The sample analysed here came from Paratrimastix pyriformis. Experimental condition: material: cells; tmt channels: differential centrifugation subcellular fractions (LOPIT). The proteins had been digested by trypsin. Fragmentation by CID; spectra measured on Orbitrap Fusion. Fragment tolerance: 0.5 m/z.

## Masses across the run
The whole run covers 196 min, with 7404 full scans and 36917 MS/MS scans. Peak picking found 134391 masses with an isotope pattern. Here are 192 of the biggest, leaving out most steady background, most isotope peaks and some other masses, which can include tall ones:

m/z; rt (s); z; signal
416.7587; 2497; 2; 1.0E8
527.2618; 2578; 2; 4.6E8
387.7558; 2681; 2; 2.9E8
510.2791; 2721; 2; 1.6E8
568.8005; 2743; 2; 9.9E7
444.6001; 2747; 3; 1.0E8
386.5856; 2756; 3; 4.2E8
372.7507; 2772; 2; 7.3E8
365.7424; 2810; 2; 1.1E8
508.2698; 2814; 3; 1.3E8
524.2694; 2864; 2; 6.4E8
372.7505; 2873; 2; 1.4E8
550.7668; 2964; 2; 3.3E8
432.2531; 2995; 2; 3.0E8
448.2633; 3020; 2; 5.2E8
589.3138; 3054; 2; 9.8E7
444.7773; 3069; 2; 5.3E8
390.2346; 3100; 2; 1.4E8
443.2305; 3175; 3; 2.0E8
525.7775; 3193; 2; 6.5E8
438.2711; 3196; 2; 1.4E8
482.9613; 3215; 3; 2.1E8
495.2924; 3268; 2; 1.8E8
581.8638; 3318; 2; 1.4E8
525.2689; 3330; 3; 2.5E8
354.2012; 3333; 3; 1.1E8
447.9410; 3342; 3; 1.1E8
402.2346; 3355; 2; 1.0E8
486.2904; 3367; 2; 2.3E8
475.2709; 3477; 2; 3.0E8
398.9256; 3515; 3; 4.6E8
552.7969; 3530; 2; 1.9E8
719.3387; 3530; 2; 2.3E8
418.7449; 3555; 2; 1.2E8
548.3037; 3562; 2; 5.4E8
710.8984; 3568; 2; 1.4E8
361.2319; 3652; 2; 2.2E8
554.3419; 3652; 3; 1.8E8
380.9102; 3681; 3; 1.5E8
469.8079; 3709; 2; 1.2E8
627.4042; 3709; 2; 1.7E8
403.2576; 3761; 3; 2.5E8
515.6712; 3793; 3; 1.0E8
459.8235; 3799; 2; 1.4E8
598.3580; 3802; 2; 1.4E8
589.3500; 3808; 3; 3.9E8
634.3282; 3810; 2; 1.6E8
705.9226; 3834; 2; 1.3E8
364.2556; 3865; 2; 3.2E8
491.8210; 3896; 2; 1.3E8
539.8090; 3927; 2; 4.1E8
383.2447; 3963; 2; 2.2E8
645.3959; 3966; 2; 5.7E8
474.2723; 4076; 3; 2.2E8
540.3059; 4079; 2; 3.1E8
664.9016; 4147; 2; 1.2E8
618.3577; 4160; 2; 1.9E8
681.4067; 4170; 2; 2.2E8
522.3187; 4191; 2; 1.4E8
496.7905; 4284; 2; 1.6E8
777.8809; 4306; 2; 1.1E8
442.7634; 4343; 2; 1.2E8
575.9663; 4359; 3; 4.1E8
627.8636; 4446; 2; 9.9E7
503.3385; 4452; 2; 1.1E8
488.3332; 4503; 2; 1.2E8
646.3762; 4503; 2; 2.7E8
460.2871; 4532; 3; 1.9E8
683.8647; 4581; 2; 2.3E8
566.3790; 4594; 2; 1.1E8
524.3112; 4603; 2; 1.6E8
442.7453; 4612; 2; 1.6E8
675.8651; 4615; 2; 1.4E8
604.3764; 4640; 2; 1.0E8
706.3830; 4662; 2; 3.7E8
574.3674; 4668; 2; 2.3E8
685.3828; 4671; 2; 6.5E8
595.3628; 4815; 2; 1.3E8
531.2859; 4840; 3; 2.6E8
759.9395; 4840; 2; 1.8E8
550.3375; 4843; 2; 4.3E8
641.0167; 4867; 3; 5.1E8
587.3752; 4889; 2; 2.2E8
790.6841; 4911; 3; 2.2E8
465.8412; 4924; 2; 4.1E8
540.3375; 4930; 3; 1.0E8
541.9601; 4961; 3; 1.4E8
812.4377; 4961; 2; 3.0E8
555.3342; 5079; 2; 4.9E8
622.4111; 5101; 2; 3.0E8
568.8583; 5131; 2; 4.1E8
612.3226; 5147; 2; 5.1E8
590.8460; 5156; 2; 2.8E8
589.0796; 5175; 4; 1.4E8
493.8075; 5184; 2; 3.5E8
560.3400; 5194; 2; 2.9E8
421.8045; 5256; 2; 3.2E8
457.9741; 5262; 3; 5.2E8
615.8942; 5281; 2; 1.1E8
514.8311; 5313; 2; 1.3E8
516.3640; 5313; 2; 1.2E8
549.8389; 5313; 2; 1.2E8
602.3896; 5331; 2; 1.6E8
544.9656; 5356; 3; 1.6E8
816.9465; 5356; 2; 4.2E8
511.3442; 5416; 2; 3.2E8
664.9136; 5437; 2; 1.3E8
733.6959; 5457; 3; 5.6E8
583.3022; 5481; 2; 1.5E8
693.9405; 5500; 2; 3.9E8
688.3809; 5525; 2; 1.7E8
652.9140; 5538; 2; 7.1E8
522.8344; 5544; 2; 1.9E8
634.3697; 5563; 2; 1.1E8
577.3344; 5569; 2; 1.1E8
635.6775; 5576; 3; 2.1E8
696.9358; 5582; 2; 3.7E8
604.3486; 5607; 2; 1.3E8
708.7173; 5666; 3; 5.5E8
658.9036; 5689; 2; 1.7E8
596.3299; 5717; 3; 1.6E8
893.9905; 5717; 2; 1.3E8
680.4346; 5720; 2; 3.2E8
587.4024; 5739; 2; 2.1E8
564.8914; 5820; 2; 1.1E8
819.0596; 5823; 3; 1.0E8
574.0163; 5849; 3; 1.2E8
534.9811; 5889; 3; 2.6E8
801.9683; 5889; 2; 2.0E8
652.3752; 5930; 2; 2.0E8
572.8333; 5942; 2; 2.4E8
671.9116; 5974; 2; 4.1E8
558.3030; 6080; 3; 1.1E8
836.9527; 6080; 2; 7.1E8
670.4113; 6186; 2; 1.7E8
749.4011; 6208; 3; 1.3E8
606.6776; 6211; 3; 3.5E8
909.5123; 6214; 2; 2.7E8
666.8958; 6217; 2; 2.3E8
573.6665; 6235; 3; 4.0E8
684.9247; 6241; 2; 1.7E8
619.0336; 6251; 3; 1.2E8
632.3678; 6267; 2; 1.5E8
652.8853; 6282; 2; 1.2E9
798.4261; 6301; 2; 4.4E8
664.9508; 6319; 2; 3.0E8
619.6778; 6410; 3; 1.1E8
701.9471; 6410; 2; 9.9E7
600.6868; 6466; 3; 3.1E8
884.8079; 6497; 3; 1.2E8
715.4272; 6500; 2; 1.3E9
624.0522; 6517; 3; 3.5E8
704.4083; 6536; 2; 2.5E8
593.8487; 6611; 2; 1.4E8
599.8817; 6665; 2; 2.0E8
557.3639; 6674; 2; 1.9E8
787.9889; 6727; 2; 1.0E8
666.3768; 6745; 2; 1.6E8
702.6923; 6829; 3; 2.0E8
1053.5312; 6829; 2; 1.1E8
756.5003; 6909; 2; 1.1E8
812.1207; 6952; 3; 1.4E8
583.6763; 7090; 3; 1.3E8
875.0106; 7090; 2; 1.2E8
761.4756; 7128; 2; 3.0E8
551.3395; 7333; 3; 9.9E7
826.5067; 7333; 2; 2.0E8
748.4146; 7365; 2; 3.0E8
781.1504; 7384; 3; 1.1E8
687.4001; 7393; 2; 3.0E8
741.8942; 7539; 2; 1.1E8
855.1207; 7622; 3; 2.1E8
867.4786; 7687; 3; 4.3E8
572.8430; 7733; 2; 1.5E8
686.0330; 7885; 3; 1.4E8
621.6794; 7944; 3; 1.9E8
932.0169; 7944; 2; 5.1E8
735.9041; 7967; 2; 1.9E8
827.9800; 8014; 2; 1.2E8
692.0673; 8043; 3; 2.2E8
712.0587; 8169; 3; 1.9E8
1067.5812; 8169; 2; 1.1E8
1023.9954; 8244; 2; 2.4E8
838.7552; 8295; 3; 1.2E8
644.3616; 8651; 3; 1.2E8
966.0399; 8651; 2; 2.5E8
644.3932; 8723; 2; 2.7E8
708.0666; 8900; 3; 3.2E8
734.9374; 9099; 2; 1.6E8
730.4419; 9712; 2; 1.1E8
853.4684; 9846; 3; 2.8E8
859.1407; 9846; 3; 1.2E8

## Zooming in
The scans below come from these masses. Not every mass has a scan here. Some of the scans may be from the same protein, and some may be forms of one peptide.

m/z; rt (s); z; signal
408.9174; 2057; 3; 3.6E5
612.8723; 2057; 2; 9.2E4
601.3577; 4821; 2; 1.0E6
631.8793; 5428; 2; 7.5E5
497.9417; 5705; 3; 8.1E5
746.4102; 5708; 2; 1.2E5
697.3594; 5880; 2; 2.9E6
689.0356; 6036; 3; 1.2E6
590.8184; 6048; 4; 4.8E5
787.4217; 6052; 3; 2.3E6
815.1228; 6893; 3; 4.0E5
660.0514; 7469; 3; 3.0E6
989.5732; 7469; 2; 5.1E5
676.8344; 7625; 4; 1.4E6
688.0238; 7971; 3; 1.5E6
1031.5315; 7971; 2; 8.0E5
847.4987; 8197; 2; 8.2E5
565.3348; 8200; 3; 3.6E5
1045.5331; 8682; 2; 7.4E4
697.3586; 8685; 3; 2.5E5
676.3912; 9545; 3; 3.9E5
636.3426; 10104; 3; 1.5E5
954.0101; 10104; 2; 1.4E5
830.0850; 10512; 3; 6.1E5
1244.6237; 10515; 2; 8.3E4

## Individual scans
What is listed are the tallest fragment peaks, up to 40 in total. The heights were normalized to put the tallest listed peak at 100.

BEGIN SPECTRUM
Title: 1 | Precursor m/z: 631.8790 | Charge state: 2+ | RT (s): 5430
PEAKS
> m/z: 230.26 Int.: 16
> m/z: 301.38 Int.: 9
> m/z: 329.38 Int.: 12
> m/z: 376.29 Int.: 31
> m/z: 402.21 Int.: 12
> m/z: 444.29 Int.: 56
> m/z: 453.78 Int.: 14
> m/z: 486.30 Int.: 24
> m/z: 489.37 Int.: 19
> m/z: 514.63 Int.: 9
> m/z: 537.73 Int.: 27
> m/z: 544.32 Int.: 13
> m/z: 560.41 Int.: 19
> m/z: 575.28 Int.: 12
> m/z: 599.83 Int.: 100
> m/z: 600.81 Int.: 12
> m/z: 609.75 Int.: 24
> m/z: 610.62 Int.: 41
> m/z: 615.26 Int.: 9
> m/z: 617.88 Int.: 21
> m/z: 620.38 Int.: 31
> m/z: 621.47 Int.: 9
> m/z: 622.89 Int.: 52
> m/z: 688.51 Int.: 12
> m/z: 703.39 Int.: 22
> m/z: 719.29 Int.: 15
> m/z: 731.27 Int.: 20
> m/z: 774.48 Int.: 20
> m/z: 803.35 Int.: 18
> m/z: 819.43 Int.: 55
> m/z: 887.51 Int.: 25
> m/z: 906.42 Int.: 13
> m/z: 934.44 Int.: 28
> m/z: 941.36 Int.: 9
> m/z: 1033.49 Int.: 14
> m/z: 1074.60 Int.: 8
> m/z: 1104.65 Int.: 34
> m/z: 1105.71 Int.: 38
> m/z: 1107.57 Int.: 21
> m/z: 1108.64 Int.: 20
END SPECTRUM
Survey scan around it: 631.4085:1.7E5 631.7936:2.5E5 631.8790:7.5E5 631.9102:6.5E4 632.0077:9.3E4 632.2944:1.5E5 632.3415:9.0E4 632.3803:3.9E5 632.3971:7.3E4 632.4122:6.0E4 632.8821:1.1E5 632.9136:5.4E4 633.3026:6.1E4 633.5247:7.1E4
Labelled peaks: 376.29 (y1+); 489.37 (y2+); 560.41 (y3+); 688.51 (y4+); 819.43 (y5+); 934.44 (y6+); 329.38 (b1+); 444.29 (b2+); 575.28 (b3+); 703.39 (b4+); 774.48 (b5+); 887.51 (b6+); 301.38 (a1+); 622.89 (precursor-H2O++)
Ranked matches:
1) (tmt)-VDMQALK(tmt)	confident, 99%
Protein: Protein kinase domain-containing protein (PAPYR_3633, A0ABQ8UM37)

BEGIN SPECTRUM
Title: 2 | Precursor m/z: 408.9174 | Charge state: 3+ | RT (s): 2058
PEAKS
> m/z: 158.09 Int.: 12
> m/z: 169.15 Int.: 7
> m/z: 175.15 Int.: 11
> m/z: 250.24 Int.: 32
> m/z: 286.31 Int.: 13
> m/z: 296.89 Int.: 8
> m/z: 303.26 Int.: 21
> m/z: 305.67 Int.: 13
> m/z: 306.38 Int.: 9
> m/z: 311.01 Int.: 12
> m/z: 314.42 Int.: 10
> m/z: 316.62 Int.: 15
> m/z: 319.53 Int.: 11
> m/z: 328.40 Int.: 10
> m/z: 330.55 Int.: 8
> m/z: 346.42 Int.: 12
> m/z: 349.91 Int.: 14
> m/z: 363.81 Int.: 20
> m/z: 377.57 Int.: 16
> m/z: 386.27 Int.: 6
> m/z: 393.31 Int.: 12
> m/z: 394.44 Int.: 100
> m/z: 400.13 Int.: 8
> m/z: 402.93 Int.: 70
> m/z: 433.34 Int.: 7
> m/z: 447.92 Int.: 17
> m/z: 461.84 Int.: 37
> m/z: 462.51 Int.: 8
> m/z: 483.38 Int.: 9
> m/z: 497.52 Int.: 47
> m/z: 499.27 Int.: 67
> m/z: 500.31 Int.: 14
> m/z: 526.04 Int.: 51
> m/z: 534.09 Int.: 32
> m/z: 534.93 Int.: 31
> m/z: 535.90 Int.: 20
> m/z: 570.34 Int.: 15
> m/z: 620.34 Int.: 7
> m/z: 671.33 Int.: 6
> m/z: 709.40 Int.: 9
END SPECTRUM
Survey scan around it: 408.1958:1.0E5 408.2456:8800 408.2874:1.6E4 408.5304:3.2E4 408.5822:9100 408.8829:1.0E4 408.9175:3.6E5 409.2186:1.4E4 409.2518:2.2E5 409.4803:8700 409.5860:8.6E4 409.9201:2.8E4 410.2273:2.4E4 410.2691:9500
Labelled peaks: 175.15 (y1+); 303.26 (y3+); 499.27 (y5+); 250.24 (y5++); 570.34 (y6+); 671.33 (y7+); 386.27 (b1+); 483.38 (b2+); 328.40 (b4++); 363.81 (b5++); 461.84 (b7++); 497.52 (b8++); 526.04 (b9++); 158.09 (y1-NH3+); 402.93 (precursor-H2O+++); 500.31 (y5+ isotope)
Ranked matches:
1) (tmt)-RPATAPVAGR	confident, 99%
Protein: Protein kinase domain-containing protein (PAPYR_3633, A0ABQ8UM37)

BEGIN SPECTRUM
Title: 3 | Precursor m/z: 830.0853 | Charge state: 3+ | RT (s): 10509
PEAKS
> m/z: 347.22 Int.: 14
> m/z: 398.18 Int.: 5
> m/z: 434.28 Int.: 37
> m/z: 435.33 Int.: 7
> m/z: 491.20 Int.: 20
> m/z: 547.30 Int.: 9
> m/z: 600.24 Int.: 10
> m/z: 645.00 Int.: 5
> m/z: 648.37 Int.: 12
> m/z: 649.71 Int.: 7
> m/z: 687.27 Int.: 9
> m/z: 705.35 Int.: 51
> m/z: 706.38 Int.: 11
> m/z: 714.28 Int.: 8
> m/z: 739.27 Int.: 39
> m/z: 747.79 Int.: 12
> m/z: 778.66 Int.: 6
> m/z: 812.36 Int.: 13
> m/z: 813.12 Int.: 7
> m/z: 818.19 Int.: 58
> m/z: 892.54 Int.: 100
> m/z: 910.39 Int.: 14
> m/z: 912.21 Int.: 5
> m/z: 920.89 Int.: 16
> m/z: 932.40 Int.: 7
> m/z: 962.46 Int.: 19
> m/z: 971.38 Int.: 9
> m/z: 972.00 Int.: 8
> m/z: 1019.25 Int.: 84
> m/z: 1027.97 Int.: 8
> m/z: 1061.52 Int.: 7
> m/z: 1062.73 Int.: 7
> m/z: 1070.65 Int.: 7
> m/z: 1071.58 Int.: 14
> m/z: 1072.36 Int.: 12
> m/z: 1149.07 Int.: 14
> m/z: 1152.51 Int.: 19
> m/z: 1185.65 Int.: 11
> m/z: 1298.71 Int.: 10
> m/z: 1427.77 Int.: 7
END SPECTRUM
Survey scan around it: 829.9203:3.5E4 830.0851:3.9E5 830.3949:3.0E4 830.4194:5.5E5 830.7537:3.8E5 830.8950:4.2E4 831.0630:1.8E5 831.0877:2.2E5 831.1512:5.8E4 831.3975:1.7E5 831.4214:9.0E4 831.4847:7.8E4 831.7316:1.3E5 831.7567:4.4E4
Labelled peaks: 347.22 (y3+); 434.28 (y4+); 547.30 (y5+); 648.37 (y6+); 705.35 (y7+); 818.19 (y8+); 932.40 (y9+); 1061.52 (y10+); 600.24 (b3+); 910.39 (b5+); 1070.65 (b6+); 1185.65 (b7+); 1298.71 (b8+); 1427.77 (b9+); 714.28 (b9++); 892.54 (b12++); 920.89 (b13++); 1027.97 (b15++); 1071.58 (b16++); 687.27 (y7-H2O+); 912.21 (b13-H2O++); 962.46 (b14-H2O++); 1019.25 (b15-H2O++); 1062.73 (b16-H2O++); 971.38 (b14++ or y17-H2O++); 435.33 (y4+ isotope); 706.38 (y7+ isotope)
Ranked matches:
1) (tmt)-LWAFYC(cam)DLEENLGTLSTAR	confident, 99%
Protein: Pre-mRNA-splicing factor SYF1 (PAPYR_5977, A0ABQ8ULS6)

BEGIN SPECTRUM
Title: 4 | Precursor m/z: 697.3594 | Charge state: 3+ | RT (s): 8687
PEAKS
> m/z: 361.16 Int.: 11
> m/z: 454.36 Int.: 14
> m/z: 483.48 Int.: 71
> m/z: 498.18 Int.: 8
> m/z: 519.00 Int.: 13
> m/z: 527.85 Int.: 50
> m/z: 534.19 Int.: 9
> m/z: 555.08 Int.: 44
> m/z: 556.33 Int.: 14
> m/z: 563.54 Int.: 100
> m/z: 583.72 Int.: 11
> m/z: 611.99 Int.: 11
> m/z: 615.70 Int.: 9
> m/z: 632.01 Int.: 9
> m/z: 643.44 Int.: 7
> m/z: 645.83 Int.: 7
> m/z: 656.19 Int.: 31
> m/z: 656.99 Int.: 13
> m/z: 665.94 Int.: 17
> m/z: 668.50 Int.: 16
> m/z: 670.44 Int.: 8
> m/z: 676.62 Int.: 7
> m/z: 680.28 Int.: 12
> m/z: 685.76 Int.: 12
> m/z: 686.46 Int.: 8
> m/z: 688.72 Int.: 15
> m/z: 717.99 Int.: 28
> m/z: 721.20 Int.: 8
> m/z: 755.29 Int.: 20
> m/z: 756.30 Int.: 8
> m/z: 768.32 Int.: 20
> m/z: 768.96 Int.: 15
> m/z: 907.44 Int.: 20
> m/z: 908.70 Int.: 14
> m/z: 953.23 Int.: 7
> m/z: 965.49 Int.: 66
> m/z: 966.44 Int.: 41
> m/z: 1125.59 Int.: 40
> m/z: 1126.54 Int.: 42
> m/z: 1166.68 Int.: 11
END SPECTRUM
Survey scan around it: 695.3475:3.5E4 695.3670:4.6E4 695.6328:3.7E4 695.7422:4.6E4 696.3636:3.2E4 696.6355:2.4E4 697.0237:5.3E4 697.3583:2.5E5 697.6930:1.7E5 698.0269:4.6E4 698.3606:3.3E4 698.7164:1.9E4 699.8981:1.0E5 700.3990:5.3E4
Labelled peaks: 498.18 (y3+); 555.08 (y4+); 656.19 (y5+); 755.29 (y6+); 965.49 (y8+); 483.48 (y8++); 685.76 (y12++); 721.20 (b5+); 361.16 (b5++); 907.44 (b7+); 454.36 (b7++); 527.85 (b8++); 1125.59 (b9+); 563.54 (b9++); 611.99 (b10++); 668.50 (b11++); 717.99 (b12++); 768.32 (b13++); 519.00 (y9++ or b8-H2O++); 583.72 (y10-NH3++ or y10-H2O++); 756.30 (y6+ isotope); 966.44 (y8+ isotope)
Ranked matches:
1) (tmt)-AGSYLADFAPLVTGC(cam)YR	confident, 99%
Protein: Protein kinase domain-containing protein (PAPYR_3633, A0ABQ8UM37)

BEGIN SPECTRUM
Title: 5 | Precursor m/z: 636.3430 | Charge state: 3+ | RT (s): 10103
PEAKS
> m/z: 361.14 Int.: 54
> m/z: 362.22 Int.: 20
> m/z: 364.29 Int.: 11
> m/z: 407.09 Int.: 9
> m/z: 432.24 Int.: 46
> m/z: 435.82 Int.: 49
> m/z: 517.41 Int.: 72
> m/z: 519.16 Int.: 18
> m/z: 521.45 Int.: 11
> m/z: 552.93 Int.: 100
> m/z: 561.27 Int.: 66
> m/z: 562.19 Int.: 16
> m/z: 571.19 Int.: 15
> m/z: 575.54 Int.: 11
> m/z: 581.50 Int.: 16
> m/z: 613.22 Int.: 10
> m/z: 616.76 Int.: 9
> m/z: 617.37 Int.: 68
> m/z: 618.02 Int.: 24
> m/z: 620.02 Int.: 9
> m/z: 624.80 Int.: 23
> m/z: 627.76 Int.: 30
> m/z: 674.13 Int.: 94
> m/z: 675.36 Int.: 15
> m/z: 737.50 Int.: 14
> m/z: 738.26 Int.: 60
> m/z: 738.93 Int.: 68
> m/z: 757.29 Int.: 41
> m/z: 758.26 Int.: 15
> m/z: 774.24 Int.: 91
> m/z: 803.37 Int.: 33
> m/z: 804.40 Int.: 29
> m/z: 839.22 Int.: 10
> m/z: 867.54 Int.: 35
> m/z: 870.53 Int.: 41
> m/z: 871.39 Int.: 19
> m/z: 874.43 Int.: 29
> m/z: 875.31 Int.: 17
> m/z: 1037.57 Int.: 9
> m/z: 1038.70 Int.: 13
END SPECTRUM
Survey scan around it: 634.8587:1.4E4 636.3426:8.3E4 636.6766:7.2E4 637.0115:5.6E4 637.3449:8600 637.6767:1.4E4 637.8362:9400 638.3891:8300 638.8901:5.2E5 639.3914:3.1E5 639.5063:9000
Labelled peaks: 361.14 (y2+); 432.24 (y3+); 561.27 (y4+); 803.37 (y6+); 874.43 (y7+); 1037.57 (y8+); 519.16 (y8++); 757.29 (b5+); 870.53 (b6+); 517.41 (b7++); 552.93 (b8++); 617.37 (b9++); 674.13 (b10++); 738.26 (b11++); 774.24 (b12++); 737.50 (y12-H2O++); 562.19 (y4+ isotope); 758.26 (b5+ isotope); 871.39 (b6+ isotope); 875.31 (y7+ isotope)
Ranked matches:
1) (tmt)-ADIDILYAELEAWR	confident, 99%
Protein: Flagellar associated protein (PAPYR_856, A0ABQ8USZ6)

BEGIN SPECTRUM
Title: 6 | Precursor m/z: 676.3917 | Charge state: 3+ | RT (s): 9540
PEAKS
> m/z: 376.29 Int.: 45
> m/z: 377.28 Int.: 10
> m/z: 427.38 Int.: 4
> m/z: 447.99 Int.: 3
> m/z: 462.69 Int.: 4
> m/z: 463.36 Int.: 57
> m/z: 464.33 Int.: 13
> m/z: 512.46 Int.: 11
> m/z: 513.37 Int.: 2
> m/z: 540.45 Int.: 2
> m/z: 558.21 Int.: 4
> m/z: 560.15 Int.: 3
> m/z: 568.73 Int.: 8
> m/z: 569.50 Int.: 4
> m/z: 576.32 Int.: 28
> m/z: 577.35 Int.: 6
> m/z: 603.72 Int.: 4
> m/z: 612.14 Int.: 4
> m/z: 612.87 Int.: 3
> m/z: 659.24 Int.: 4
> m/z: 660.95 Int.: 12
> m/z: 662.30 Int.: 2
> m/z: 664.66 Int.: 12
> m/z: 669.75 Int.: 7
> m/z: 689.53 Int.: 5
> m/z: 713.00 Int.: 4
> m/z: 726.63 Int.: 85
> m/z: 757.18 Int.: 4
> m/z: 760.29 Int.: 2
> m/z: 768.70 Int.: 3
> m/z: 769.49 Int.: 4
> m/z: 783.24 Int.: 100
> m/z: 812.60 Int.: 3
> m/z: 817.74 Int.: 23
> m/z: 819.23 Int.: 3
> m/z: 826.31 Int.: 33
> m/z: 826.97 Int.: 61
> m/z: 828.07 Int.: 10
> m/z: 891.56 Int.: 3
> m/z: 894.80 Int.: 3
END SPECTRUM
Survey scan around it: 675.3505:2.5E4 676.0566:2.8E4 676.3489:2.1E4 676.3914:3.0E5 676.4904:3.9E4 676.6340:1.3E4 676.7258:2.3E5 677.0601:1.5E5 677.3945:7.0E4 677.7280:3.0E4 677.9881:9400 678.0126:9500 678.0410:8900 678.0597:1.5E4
Labelled peaks: 376.29 (y1+); 463.36 (y2+); 576.32 (y3+); 689.53 (y4+); 891.56 (y6+); 512.46 (b6++); 568.73 (b7++); 726.63 (b10++); 783.24 (b11++); 826.31 (b12++); 660.95 (b9-H2O++); 817.74 (b12-H2O++); 377.28 (y1+ isotope); 464.33 (y2+ isotope)
Ranked matches:
1) (tmt)-HDLWLELSDLLSK(tmt)	confident, 99%
Protein: Pre-mRNA-splicing factor SYF1 (PAPYR_5977, A0ABQ8ULS6)

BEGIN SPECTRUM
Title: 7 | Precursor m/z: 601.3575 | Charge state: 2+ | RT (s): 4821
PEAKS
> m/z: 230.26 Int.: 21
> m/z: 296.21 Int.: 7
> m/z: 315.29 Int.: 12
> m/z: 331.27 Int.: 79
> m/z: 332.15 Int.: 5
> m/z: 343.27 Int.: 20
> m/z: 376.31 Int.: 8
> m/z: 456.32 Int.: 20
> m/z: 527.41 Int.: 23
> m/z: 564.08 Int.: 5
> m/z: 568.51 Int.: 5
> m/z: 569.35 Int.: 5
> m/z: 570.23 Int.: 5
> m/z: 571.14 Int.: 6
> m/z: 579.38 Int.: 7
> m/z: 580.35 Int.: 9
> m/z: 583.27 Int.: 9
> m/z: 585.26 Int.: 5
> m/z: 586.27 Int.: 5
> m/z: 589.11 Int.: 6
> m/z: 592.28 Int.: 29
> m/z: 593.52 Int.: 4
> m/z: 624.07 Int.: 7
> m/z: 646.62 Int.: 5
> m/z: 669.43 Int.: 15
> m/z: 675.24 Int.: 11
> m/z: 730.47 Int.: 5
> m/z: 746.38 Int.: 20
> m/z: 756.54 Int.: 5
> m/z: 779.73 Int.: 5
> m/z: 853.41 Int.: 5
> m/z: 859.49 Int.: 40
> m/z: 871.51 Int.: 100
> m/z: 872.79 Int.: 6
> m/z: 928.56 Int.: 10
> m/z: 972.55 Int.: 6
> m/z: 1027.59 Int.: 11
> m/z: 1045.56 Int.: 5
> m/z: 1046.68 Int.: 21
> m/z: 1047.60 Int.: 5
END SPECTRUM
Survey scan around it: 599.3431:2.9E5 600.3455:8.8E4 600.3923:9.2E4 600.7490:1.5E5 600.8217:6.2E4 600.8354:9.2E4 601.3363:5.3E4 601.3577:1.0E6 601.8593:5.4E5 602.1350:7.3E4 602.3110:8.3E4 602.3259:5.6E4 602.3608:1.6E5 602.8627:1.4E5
Labelled peaks: 331.27 (y3+); 675.24 (y7+); 746.38 (y8+); 859.49 (y9+); 343.27 (b1+); 456.32 (b2+); 527.41 (b3+); 669.43 (b5+); 756.54 (b6+); 871.51 (b7+); 928.56 (b8+); 1027.59 (b9+); 580.35 (b4-H2O+); 853.41 (b7-H2O+); 315.29 (a1+); 592.28 (precursor-H2O++)
Ranked matches:
1) (tmt)-ILAAASDGVR	confident, 99%
Protein: DDB1-CUL4 associated factor (PAPYR_8377, A0ABQ8UG83)

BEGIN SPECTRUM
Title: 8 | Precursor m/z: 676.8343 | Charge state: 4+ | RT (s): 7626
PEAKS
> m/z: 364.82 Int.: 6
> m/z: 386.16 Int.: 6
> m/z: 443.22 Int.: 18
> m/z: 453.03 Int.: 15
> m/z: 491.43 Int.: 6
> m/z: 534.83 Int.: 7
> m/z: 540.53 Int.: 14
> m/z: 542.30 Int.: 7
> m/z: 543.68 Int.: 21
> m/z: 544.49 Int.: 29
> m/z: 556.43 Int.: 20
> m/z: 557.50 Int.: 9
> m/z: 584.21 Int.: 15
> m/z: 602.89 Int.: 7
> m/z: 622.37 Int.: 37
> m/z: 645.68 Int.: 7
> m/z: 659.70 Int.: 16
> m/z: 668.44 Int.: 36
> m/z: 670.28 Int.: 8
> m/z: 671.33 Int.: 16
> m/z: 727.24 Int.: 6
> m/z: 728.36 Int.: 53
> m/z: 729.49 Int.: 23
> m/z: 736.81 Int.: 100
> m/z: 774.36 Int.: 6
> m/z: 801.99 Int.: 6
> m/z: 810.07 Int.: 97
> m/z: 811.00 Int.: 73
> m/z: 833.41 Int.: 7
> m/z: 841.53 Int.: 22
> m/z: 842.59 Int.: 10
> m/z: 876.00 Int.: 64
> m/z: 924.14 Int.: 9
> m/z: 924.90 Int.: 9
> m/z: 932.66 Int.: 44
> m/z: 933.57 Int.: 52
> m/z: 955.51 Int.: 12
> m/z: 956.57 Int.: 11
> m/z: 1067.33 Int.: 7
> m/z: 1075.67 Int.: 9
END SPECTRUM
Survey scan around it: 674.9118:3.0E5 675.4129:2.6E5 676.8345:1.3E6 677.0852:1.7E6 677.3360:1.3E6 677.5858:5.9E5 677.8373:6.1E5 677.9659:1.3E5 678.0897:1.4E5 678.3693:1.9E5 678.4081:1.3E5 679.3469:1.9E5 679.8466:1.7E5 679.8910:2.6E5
Labelled peaks: 386.16 (y4+); 670.28 (y6+); 833.41 (y7+); 542.30 (y9++); 453.03 (y12+++); 736.81 (y13++); 491.43 (y13+++); 810.07 (y14++); 540.53 (y14+++); 584.21 (y15+++); 932.66 (y16++); 659.70 (y17+++); 443.22 (b2+); 556.43 (b3+); 671.33 (b4+); 728.36 (b5+); 364.82 (b5++); 841.53 (b6+); 955.51 (b7+); 727.24 (y13-H2O++); 557.50 (b3+ isotope); 729.49 (b5+ isotope); 842.59 (b6+ isotope)
Ranked matches:
1) (tmt)-NVLDGLNMFDGTDHLYFHGGPR	confident, 99%
Protein: 1,4-alpha-glucan branching enzyme (PAPYR_4113, A0ABQ8UQU5)

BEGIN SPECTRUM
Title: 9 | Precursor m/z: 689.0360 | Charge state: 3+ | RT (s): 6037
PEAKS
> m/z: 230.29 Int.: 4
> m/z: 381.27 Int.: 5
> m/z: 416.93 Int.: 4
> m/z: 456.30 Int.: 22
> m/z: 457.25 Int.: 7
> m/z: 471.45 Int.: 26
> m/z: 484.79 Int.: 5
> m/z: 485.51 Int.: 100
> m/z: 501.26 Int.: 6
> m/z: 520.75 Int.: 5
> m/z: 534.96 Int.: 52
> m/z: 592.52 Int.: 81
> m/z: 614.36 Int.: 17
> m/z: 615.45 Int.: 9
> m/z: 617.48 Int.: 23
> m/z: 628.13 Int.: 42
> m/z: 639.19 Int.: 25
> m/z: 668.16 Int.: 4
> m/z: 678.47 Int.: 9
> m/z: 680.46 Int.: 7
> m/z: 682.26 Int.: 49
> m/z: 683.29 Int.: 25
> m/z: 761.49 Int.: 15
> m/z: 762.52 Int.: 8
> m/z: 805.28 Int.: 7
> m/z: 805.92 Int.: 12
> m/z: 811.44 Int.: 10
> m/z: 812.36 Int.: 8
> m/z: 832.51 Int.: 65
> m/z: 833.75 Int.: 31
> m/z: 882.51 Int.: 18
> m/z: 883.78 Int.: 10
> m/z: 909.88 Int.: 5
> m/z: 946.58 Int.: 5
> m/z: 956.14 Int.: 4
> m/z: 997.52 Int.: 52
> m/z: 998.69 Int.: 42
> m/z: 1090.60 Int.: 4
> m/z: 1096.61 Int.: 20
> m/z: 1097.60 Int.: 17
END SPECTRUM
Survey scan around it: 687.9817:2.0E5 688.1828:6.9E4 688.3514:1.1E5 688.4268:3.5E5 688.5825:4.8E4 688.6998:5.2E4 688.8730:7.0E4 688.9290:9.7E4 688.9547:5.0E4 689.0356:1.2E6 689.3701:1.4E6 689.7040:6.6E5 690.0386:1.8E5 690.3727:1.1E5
Labelled peaks: 456.30 (y4+); 682.26 (y6+); 811.44 (y7+); 882.51 (y8+); 997.52 (y9+); 1096.61 (y10+); 617.48 (y11++); 501.26 (b3+); 614.36 (b4+); 761.49 (b5+); 381.27 (b5++); 832.51 (b6+); 416.93 (b6++); 485.51 (b7++); 534.96 (b8++); 592.52 (b9++); 628.13 (b10++); 805.28 (b13++); 457.25 (y4+ isotope); 615.45 (b4+ isotope); 683.29 (y6+ isotope); 762.52 (b5+ isotope); 998.69 (y9+ isotope); 1097.60 (y10+ isotope)
Ranked matches:
1) (tmt)-EAAIFAHVDAEPEPLAR	confident, 99%
Protein: Protein kinase domain-containing protein (PAPYR_3633, A0ABQ8UM37)

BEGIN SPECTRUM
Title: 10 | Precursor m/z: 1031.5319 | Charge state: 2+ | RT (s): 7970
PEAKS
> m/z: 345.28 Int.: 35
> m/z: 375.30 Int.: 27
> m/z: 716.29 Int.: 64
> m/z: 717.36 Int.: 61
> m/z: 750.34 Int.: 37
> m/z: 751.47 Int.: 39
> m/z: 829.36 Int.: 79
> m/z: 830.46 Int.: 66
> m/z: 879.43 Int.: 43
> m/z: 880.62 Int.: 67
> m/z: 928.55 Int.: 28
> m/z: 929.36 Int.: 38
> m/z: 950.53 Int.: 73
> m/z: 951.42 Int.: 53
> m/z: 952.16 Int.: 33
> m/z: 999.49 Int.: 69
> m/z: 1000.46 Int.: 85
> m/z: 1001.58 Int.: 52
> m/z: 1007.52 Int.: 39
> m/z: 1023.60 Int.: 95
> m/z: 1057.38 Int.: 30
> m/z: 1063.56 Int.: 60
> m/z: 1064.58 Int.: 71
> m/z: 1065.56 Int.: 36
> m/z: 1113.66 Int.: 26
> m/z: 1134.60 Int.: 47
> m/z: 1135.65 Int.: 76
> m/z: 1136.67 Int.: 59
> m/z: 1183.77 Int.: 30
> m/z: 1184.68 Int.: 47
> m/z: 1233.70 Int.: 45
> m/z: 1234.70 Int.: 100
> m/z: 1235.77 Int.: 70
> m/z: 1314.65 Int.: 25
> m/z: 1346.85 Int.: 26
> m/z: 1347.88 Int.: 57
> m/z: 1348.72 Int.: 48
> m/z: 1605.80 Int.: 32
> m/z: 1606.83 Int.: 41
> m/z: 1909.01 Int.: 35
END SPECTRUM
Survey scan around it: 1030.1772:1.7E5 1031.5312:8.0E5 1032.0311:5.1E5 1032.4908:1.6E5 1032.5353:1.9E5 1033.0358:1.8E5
Labelled peaks: 375.30 (y3+); 716.29 (y6+); 829.36 (y7+); 928.55 (y8+); 999.49 (y9+); 1183.77 (y11+); 345.28 (b1+); 750.34 (b4+); 879.43 (b5+); 950.53 (b6+); 1063.56 (b7+); 1134.60 (b8+); 1233.70 (b9+); 1346.85 (b10+); 951.42 (b6+ isotope)
Ranked matches:
1) (tmt)-DIYEEAIAVLPEDEAR	confident, 99%
Protein: Pre-mRNA-splicing factor SYF1 (PAPYR_5977, A0ABQ8ULS6)

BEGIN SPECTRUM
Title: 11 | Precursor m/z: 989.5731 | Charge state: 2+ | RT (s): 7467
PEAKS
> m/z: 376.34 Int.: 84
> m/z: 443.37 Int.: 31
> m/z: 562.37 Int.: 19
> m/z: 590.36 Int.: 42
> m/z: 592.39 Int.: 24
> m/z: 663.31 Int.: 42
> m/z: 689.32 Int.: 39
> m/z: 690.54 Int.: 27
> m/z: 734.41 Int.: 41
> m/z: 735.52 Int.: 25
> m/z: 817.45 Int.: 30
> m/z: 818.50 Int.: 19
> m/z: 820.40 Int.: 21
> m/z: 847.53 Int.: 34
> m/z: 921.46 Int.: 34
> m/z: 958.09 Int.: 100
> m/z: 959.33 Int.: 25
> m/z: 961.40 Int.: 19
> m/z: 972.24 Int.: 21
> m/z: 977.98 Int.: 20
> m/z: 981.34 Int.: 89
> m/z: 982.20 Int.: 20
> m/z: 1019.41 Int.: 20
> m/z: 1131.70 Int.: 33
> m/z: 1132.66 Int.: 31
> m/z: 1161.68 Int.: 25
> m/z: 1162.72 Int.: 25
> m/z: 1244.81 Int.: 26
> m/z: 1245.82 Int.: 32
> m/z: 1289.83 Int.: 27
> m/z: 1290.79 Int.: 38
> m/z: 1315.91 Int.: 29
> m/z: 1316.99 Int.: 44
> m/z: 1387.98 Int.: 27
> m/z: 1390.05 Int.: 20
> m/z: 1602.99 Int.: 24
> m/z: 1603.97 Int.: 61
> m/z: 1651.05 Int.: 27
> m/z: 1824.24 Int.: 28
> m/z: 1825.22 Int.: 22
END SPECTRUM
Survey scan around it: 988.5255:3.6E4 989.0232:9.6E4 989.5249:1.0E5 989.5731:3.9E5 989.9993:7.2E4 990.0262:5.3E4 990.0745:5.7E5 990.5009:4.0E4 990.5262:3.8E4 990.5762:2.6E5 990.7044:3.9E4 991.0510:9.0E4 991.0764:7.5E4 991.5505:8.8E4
Labelled peaks: 376.34 (y1+); 592.39 (y3+); 663.31 (y4+); 734.41 (y5+); 847.53 (y6+); 1161.68 (y9+); 1289.83 (y10+); 443.37 (b2+); 590.36 (b3+); 689.32 (b4+); 817.45 (b5+); 1131.70 (b8+); 1244.81 (b9+); 1315.91 (b10+); 1602.99 (b13+); 562.37 (a3+); 735.52 (y5+ isotope); 818.50 (b5+ isotope)
Ranked matches:
1) (tmt)-VNFVQSNLLAATDK(tmt)	confident, 99%
Protein: Pre-mRNA-splicing factor SYF1 (PAPYR_5977, A0ABQ8ULS6)

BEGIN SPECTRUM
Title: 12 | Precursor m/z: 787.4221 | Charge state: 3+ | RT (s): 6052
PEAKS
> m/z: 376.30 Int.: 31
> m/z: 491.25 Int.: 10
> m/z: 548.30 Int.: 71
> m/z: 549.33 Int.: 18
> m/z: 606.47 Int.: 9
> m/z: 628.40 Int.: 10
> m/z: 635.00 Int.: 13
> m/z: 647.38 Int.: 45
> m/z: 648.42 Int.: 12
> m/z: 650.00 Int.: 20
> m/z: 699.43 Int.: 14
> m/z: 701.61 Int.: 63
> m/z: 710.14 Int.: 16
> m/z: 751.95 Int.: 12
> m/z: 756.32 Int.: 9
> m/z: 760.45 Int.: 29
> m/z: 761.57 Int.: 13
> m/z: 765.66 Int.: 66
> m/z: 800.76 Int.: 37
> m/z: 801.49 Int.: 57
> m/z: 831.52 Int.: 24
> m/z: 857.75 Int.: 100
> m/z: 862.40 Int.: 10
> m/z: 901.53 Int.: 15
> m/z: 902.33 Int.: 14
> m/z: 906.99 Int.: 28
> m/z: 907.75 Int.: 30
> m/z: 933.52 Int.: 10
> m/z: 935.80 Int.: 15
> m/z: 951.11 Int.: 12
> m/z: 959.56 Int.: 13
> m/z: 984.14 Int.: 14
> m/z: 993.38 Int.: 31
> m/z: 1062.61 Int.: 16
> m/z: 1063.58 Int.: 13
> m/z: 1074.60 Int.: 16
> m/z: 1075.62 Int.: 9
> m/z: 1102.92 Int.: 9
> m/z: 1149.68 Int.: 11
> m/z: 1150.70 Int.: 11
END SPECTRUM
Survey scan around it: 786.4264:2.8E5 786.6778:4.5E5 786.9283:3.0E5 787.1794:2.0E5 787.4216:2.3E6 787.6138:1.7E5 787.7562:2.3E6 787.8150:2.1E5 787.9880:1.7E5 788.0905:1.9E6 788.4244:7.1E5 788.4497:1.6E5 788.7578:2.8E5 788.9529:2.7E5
Labelled peaks: 376.30 (y1+); 491.25 (y2+); 548.30 (y3+); 647.38 (y4+); 760.45 (y5+); 831.52 (y6+); 959.56 (y7+); 1074.60 (y8+); 606.47 (y9++); 650.00 (y10++); 628.40 (b4+); 699.43 (b5+); 862.40 (b6+); 933.52 (b7+); 1062.61 (b8+); 1149.68 (b9+); 701.61 (b11++); 765.66 (b12++); 800.76 (b13++); 857.75 (b14++); 906.99 (b15++); 935.80 (b16++); 993.38 (b17++); 635.00 (b10-H2O++); 984.14 (b17-H2O++); 549.33 (y3+ isotope); 648.42 (y4+ isotope); 761.57 (y5+ isotope); 1063.58 (b8+ isotope); 1075.62 (y8+ isotope)
Ranked matches:
1) (tmt)-EAVVAYAESHDQALVGDK(tmt)	confident, 99%
Protein: 1,4-alpha-glucan branching enzyme (PAPYR_4113, A0ABQ8UQU5)

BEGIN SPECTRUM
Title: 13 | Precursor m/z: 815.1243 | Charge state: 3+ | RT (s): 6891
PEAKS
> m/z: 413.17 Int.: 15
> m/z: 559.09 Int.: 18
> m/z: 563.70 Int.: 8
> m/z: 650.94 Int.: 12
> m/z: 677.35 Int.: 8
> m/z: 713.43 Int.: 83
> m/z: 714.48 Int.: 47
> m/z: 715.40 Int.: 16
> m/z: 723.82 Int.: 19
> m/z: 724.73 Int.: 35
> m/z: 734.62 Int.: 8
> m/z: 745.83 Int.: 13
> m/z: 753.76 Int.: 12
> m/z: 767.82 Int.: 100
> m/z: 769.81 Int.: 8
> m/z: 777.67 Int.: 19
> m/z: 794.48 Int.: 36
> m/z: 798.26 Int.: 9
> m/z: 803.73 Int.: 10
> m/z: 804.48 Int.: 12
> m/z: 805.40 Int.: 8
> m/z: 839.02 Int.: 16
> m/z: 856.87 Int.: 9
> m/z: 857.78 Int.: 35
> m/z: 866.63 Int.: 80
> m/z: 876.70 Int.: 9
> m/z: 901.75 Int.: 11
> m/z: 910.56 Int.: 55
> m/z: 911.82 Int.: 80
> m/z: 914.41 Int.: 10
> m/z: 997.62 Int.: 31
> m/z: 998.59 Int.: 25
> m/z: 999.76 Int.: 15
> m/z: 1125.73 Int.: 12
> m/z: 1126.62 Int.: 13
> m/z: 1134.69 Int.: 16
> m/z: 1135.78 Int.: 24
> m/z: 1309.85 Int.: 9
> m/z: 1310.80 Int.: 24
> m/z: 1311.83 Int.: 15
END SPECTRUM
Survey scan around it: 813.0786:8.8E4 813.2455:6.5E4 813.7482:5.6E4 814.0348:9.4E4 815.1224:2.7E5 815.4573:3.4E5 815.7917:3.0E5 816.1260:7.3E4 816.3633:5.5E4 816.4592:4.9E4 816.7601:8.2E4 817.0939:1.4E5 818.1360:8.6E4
Labelled peaks: 910.56 (y9+); 997.62 (y10+); 1134.69 (y11+); 713.43 (b5+); 1125.73 (b9+); 1309.85 (b11+); 723.82 (b12++); 767.82 (b13++); 559.09 (y11-H2O++); 650.94 (y13-H2O++); 714.48 (b5+ isotope); 998.59 (y10+ isotope)
Ranked matches:
1) (tmt)-ILAADPEADLAHSPAVAQVAVR	possible, 60%
Protein: Protein kinase domain-containing protein (PAPYR_3633, A0ABQ8UM37), if the peptide is right

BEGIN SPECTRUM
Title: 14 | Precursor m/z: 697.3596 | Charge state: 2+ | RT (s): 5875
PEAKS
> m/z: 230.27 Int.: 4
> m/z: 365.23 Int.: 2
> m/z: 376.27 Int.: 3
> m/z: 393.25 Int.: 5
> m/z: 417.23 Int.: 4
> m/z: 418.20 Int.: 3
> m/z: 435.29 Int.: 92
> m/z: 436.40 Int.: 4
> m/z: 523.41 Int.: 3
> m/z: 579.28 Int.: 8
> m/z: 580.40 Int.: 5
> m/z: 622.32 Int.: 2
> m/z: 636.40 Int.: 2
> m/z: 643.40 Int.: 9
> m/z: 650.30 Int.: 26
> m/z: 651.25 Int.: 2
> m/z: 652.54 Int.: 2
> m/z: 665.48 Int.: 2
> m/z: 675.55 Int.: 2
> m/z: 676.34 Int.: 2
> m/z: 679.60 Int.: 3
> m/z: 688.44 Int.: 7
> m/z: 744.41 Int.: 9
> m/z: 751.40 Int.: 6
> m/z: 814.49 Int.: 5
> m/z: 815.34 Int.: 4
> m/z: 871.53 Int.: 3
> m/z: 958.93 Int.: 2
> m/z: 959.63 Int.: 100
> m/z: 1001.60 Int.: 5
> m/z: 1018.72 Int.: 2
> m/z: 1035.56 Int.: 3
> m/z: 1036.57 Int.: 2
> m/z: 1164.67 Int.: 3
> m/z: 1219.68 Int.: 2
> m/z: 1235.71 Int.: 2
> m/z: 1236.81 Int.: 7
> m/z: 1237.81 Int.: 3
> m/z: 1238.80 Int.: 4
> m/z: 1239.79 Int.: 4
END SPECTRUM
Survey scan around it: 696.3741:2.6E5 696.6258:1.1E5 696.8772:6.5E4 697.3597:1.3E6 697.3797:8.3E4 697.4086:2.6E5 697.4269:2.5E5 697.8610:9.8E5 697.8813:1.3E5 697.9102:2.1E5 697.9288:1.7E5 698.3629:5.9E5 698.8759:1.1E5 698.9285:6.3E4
Labelled peaks: 435.29 (y3+); 744.41 (y6+); 1001.60 (y8+); 393.25 (b1+); 579.28 (b2+); 650.30 (b3+); 959.63 (b6+); 1219.68 (b8+); 417.23 (y3-H2O+); 365.23 (a1+); 622.32 (a3+); 688.44 (precursor-H2O++); 436.40 (y3+ isotope); 651.25 (b3+ isotope)
Ranked matches:
1) (tmt)-YWAPPDPYR	confident, 99%
Protein: 1,4-alpha-glucan branching enzyme (PAPYR_4113, A0ABQ8UQU5)

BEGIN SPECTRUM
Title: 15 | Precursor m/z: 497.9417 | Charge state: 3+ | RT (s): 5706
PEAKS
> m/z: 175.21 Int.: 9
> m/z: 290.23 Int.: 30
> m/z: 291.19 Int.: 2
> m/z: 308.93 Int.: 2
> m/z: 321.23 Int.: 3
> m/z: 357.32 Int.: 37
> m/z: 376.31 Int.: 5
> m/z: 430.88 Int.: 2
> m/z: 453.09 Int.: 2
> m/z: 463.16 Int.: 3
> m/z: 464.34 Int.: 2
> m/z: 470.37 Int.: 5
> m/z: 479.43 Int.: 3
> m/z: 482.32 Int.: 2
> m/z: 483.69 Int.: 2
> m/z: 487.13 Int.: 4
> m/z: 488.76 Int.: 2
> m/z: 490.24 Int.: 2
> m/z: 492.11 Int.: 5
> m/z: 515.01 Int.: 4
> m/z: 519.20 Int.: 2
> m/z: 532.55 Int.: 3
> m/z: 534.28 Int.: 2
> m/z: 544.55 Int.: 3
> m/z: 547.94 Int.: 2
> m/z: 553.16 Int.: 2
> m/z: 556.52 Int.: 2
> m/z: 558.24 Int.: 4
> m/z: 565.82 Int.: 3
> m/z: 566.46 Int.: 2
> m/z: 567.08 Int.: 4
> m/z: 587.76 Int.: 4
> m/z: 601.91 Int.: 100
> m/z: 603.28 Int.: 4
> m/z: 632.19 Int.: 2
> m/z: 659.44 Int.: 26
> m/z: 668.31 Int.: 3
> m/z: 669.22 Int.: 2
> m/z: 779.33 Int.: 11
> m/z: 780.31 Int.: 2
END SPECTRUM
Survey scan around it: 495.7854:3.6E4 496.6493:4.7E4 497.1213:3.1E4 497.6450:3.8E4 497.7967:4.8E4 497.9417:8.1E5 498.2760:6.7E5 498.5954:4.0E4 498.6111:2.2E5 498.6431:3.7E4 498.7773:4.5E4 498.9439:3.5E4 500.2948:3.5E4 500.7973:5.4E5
Labelled peaks: 175.21 (y1+); 290.23 (y2+); 519.20 (y4+); 779.33 (y6+); 357.32 (b4++); 430.88 (b5++); 544.55 (b7++); 601.91 (b8++); 659.44 (b9++); 780.31 (y6+ isotope)
Ranked matches:
1) (tmt)-RLVDFLNDDR	confident, 99%
Protein: Pre-mRNA-splicing factor SYF1 (PAPYR_5977, A0ABQ8ULS6)

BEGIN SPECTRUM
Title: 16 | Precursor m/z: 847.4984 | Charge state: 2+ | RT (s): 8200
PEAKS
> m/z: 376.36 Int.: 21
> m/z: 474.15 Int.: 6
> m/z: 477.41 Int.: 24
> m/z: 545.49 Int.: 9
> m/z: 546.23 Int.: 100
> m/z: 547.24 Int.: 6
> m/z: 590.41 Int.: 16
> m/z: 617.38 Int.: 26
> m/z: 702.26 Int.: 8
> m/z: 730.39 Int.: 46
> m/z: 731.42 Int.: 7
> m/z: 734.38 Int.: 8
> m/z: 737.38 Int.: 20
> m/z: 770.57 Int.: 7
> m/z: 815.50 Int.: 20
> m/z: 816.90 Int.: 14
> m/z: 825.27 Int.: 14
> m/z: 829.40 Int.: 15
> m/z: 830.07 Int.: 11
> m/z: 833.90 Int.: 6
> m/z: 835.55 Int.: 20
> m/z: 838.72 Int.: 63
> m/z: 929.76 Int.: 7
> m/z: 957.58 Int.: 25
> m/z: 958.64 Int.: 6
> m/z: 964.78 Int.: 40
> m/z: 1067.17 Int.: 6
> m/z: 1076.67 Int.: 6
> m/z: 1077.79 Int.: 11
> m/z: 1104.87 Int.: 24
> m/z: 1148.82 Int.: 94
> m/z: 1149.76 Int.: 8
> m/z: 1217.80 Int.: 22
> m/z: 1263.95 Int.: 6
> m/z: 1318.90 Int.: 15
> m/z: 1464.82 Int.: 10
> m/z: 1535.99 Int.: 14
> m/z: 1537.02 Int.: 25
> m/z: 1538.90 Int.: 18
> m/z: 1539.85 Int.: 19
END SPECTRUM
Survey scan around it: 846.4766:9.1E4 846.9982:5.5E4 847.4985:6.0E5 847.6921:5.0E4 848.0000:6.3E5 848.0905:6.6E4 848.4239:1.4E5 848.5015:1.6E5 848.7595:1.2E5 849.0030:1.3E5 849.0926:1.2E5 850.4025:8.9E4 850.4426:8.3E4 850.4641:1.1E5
Labelled peaks: 376.36 (y1+); 477.41 (y2+); 590.41 (y3+); 737.38 (y4+); 964.78 (y6+); 1077.79 (y7+); 1148.82 (y8+); 1263.95 (y9+); 546.23 (b3+); 617.38 (b4+); 730.39 (b5+); 957.58 (b7+); 1104.87 (b8+); 1217.80 (b9+); 1318.90 (b10+); 474.15 (y6-H2O++); 815.50 (a6+); 929.76 (a7+); 1076.67 (a8+); 838.72 (precursor-H2O++); 547.24 (b3+ isotope); 731.42 (b5+ isotope); 958.64 (b7+ isotope); 1149.76 (y8+ isotope)
Ranked matches:
1) (tmt)-SNDALLNFLTK(tmt)	confident, 99%
Protein: Protein kinase domain-containing protein (PAPYR_3633, A0ABQ8UM37)

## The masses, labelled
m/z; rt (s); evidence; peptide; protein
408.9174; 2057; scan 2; (tmt)-RPATAPVAGR; Protein kinase domain-containing protein (A0ABQ8UM37)
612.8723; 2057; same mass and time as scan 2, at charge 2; (tmt)-RPATAPVAGR; Protein kinase domain-containing protein (A0ABQ8UM37)
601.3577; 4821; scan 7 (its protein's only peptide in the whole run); (tmt)-ILAAASDGVR; DDB1-CUL4 associated factor (A0ABQ8UG83) (rests on one peptide)
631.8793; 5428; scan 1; (tmt)-VDMQALK(tmt); Protein kinase domain-containing protein (A0ABQ8UM37)
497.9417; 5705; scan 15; (tmt)-RLVDFLNDDR; Pre-mRNA-splicing factor SYF1 (A0ABQ8ULS6)
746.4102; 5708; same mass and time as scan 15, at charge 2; (tmt)-RLVDFLNDDR; Pre-mRNA-splicing factor SYF1 (A0ABQ8ULS6)
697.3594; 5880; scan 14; (tmt)-YWAPPDPYR; 1,4-alpha-glucan branching enzyme (A0ABQ8UQU5)
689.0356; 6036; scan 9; (tmt)-EAAIFAHVDAEPEPLAR; Protein kinase domain-containing protein (A0ABQ8UM37)
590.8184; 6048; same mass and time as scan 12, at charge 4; (tmt)-EAVVAYAESHDQALVGDK(tmt); 1,4-alpha-glucan branching enzyme (A0ABQ8UQU5)
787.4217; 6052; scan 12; (tmt)-EAVVAYAESHDQALVGDK(tmt); 1,4-alpha-glucan branching enzyme (A0ABQ8UQU5)
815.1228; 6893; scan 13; (tmt)-ILAADPEADLAHSPAVAQVAVR (uncertain); Protein kinase domain-containing protein (A0ABQ8UM37), if the peptide is right
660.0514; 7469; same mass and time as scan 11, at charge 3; (tmt)-VNFVQSNLLAATDK(tmt); Pre-mRNA-splicing factor SYF1 (A0ABQ8ULS6)
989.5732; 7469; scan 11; (tmt)-VNFVQSNLLAATDK(tmt); Pre-mRNA-splicing factor SYF1 (A0ABQ8ULS6)
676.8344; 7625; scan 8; (tmt)-NVLDGLNMFDGTDHLYFHGGPR; 1,4-alpha-glucan branching enzyme (A0ABQ8UQU5)
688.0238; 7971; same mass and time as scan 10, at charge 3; (tmt)-DIYEEAIAVLPEDEAR; Pre-mRNA-splicing factor SYF1 (A0ABQ8ULS6)
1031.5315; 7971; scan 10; (tmt)-DIYEEAIAVLPEDEAR; Pre-mRNA-splicing factor SYF1 (A0ABQ8ULS6)
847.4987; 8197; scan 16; (tmt)-SNDALLNFLTK(tmt); Protein kinase domain-containing protein (A0ABQ8UM37)
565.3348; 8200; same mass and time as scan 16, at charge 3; (tmt)-SNDALLNFLTK(tmt); Protein kinase domain-containing protein (A0ABQ8UM37)
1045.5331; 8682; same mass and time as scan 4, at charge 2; (tmt)-AGSYLADFAPLVTGC(cam)YR; Protein kinase domain-containing protein (A0ABQ8UM37)
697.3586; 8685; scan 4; (tmt)-AGSYLADFAPLVTGC(cam)YR; Protein kinase domain-containing protein (A0ABQ8UM37)
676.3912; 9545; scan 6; (tmt)-HDLWLELSDLLSK(tmt); Pre-mRNA-splicing factor SYF1 (A0ABQ8ULS6)
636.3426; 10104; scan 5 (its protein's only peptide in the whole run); (tmt)-ADIDILYAELEAWR; Flagellar associated protein (A0ABQ8USZ6) (rests on one peptide)
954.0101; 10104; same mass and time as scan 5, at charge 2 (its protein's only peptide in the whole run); (tmt)-ADIDILYAELEAWR; Flagellar associated protein (A0ABQ8USZ6) (rests on one peptide)
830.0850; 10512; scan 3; (tmt)-LWAFYC(cam)DLEENLGTLSTAR; Pre-mRNA-splicing factor SYF1 (A0ABQ8ULS6)
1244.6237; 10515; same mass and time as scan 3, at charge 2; (tmt)-LWAFYC(cam)DLEENLGTLSTAR; Pre-mRNA-splicing factor SYF1 (A0ABQ8ULS6)

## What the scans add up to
- Scans 1, 2, 4, 9 and 16: 5 peptides of Protein kinase domain-containing protein (PAPYR_3633, A0ABQ8UM37). These scans cover residues 18-28, 48-64, 633-642, 2278-2284 and 2783-2799 of its 4056 residues. Scan 13 may belong here too.
- Scans 3, 6, 10, 11 and 15: 5 peptides of Pre-mRNA-splicing factor SYF1 (PAPYR_5977, A0ABQ8ULS6). These scans cover residues 183-192, 202-214, 459-477, 623-638 and 714-727 of its 905 residues.
- Scans 8, 12 and 14: 3 peptides of 1,4-alpha-glucan branching enzyme (PAPYR_4113, A0ABQ8UQU5). These scans cover residues 196-204, 314-335 and 490-507 of its 3527 residues.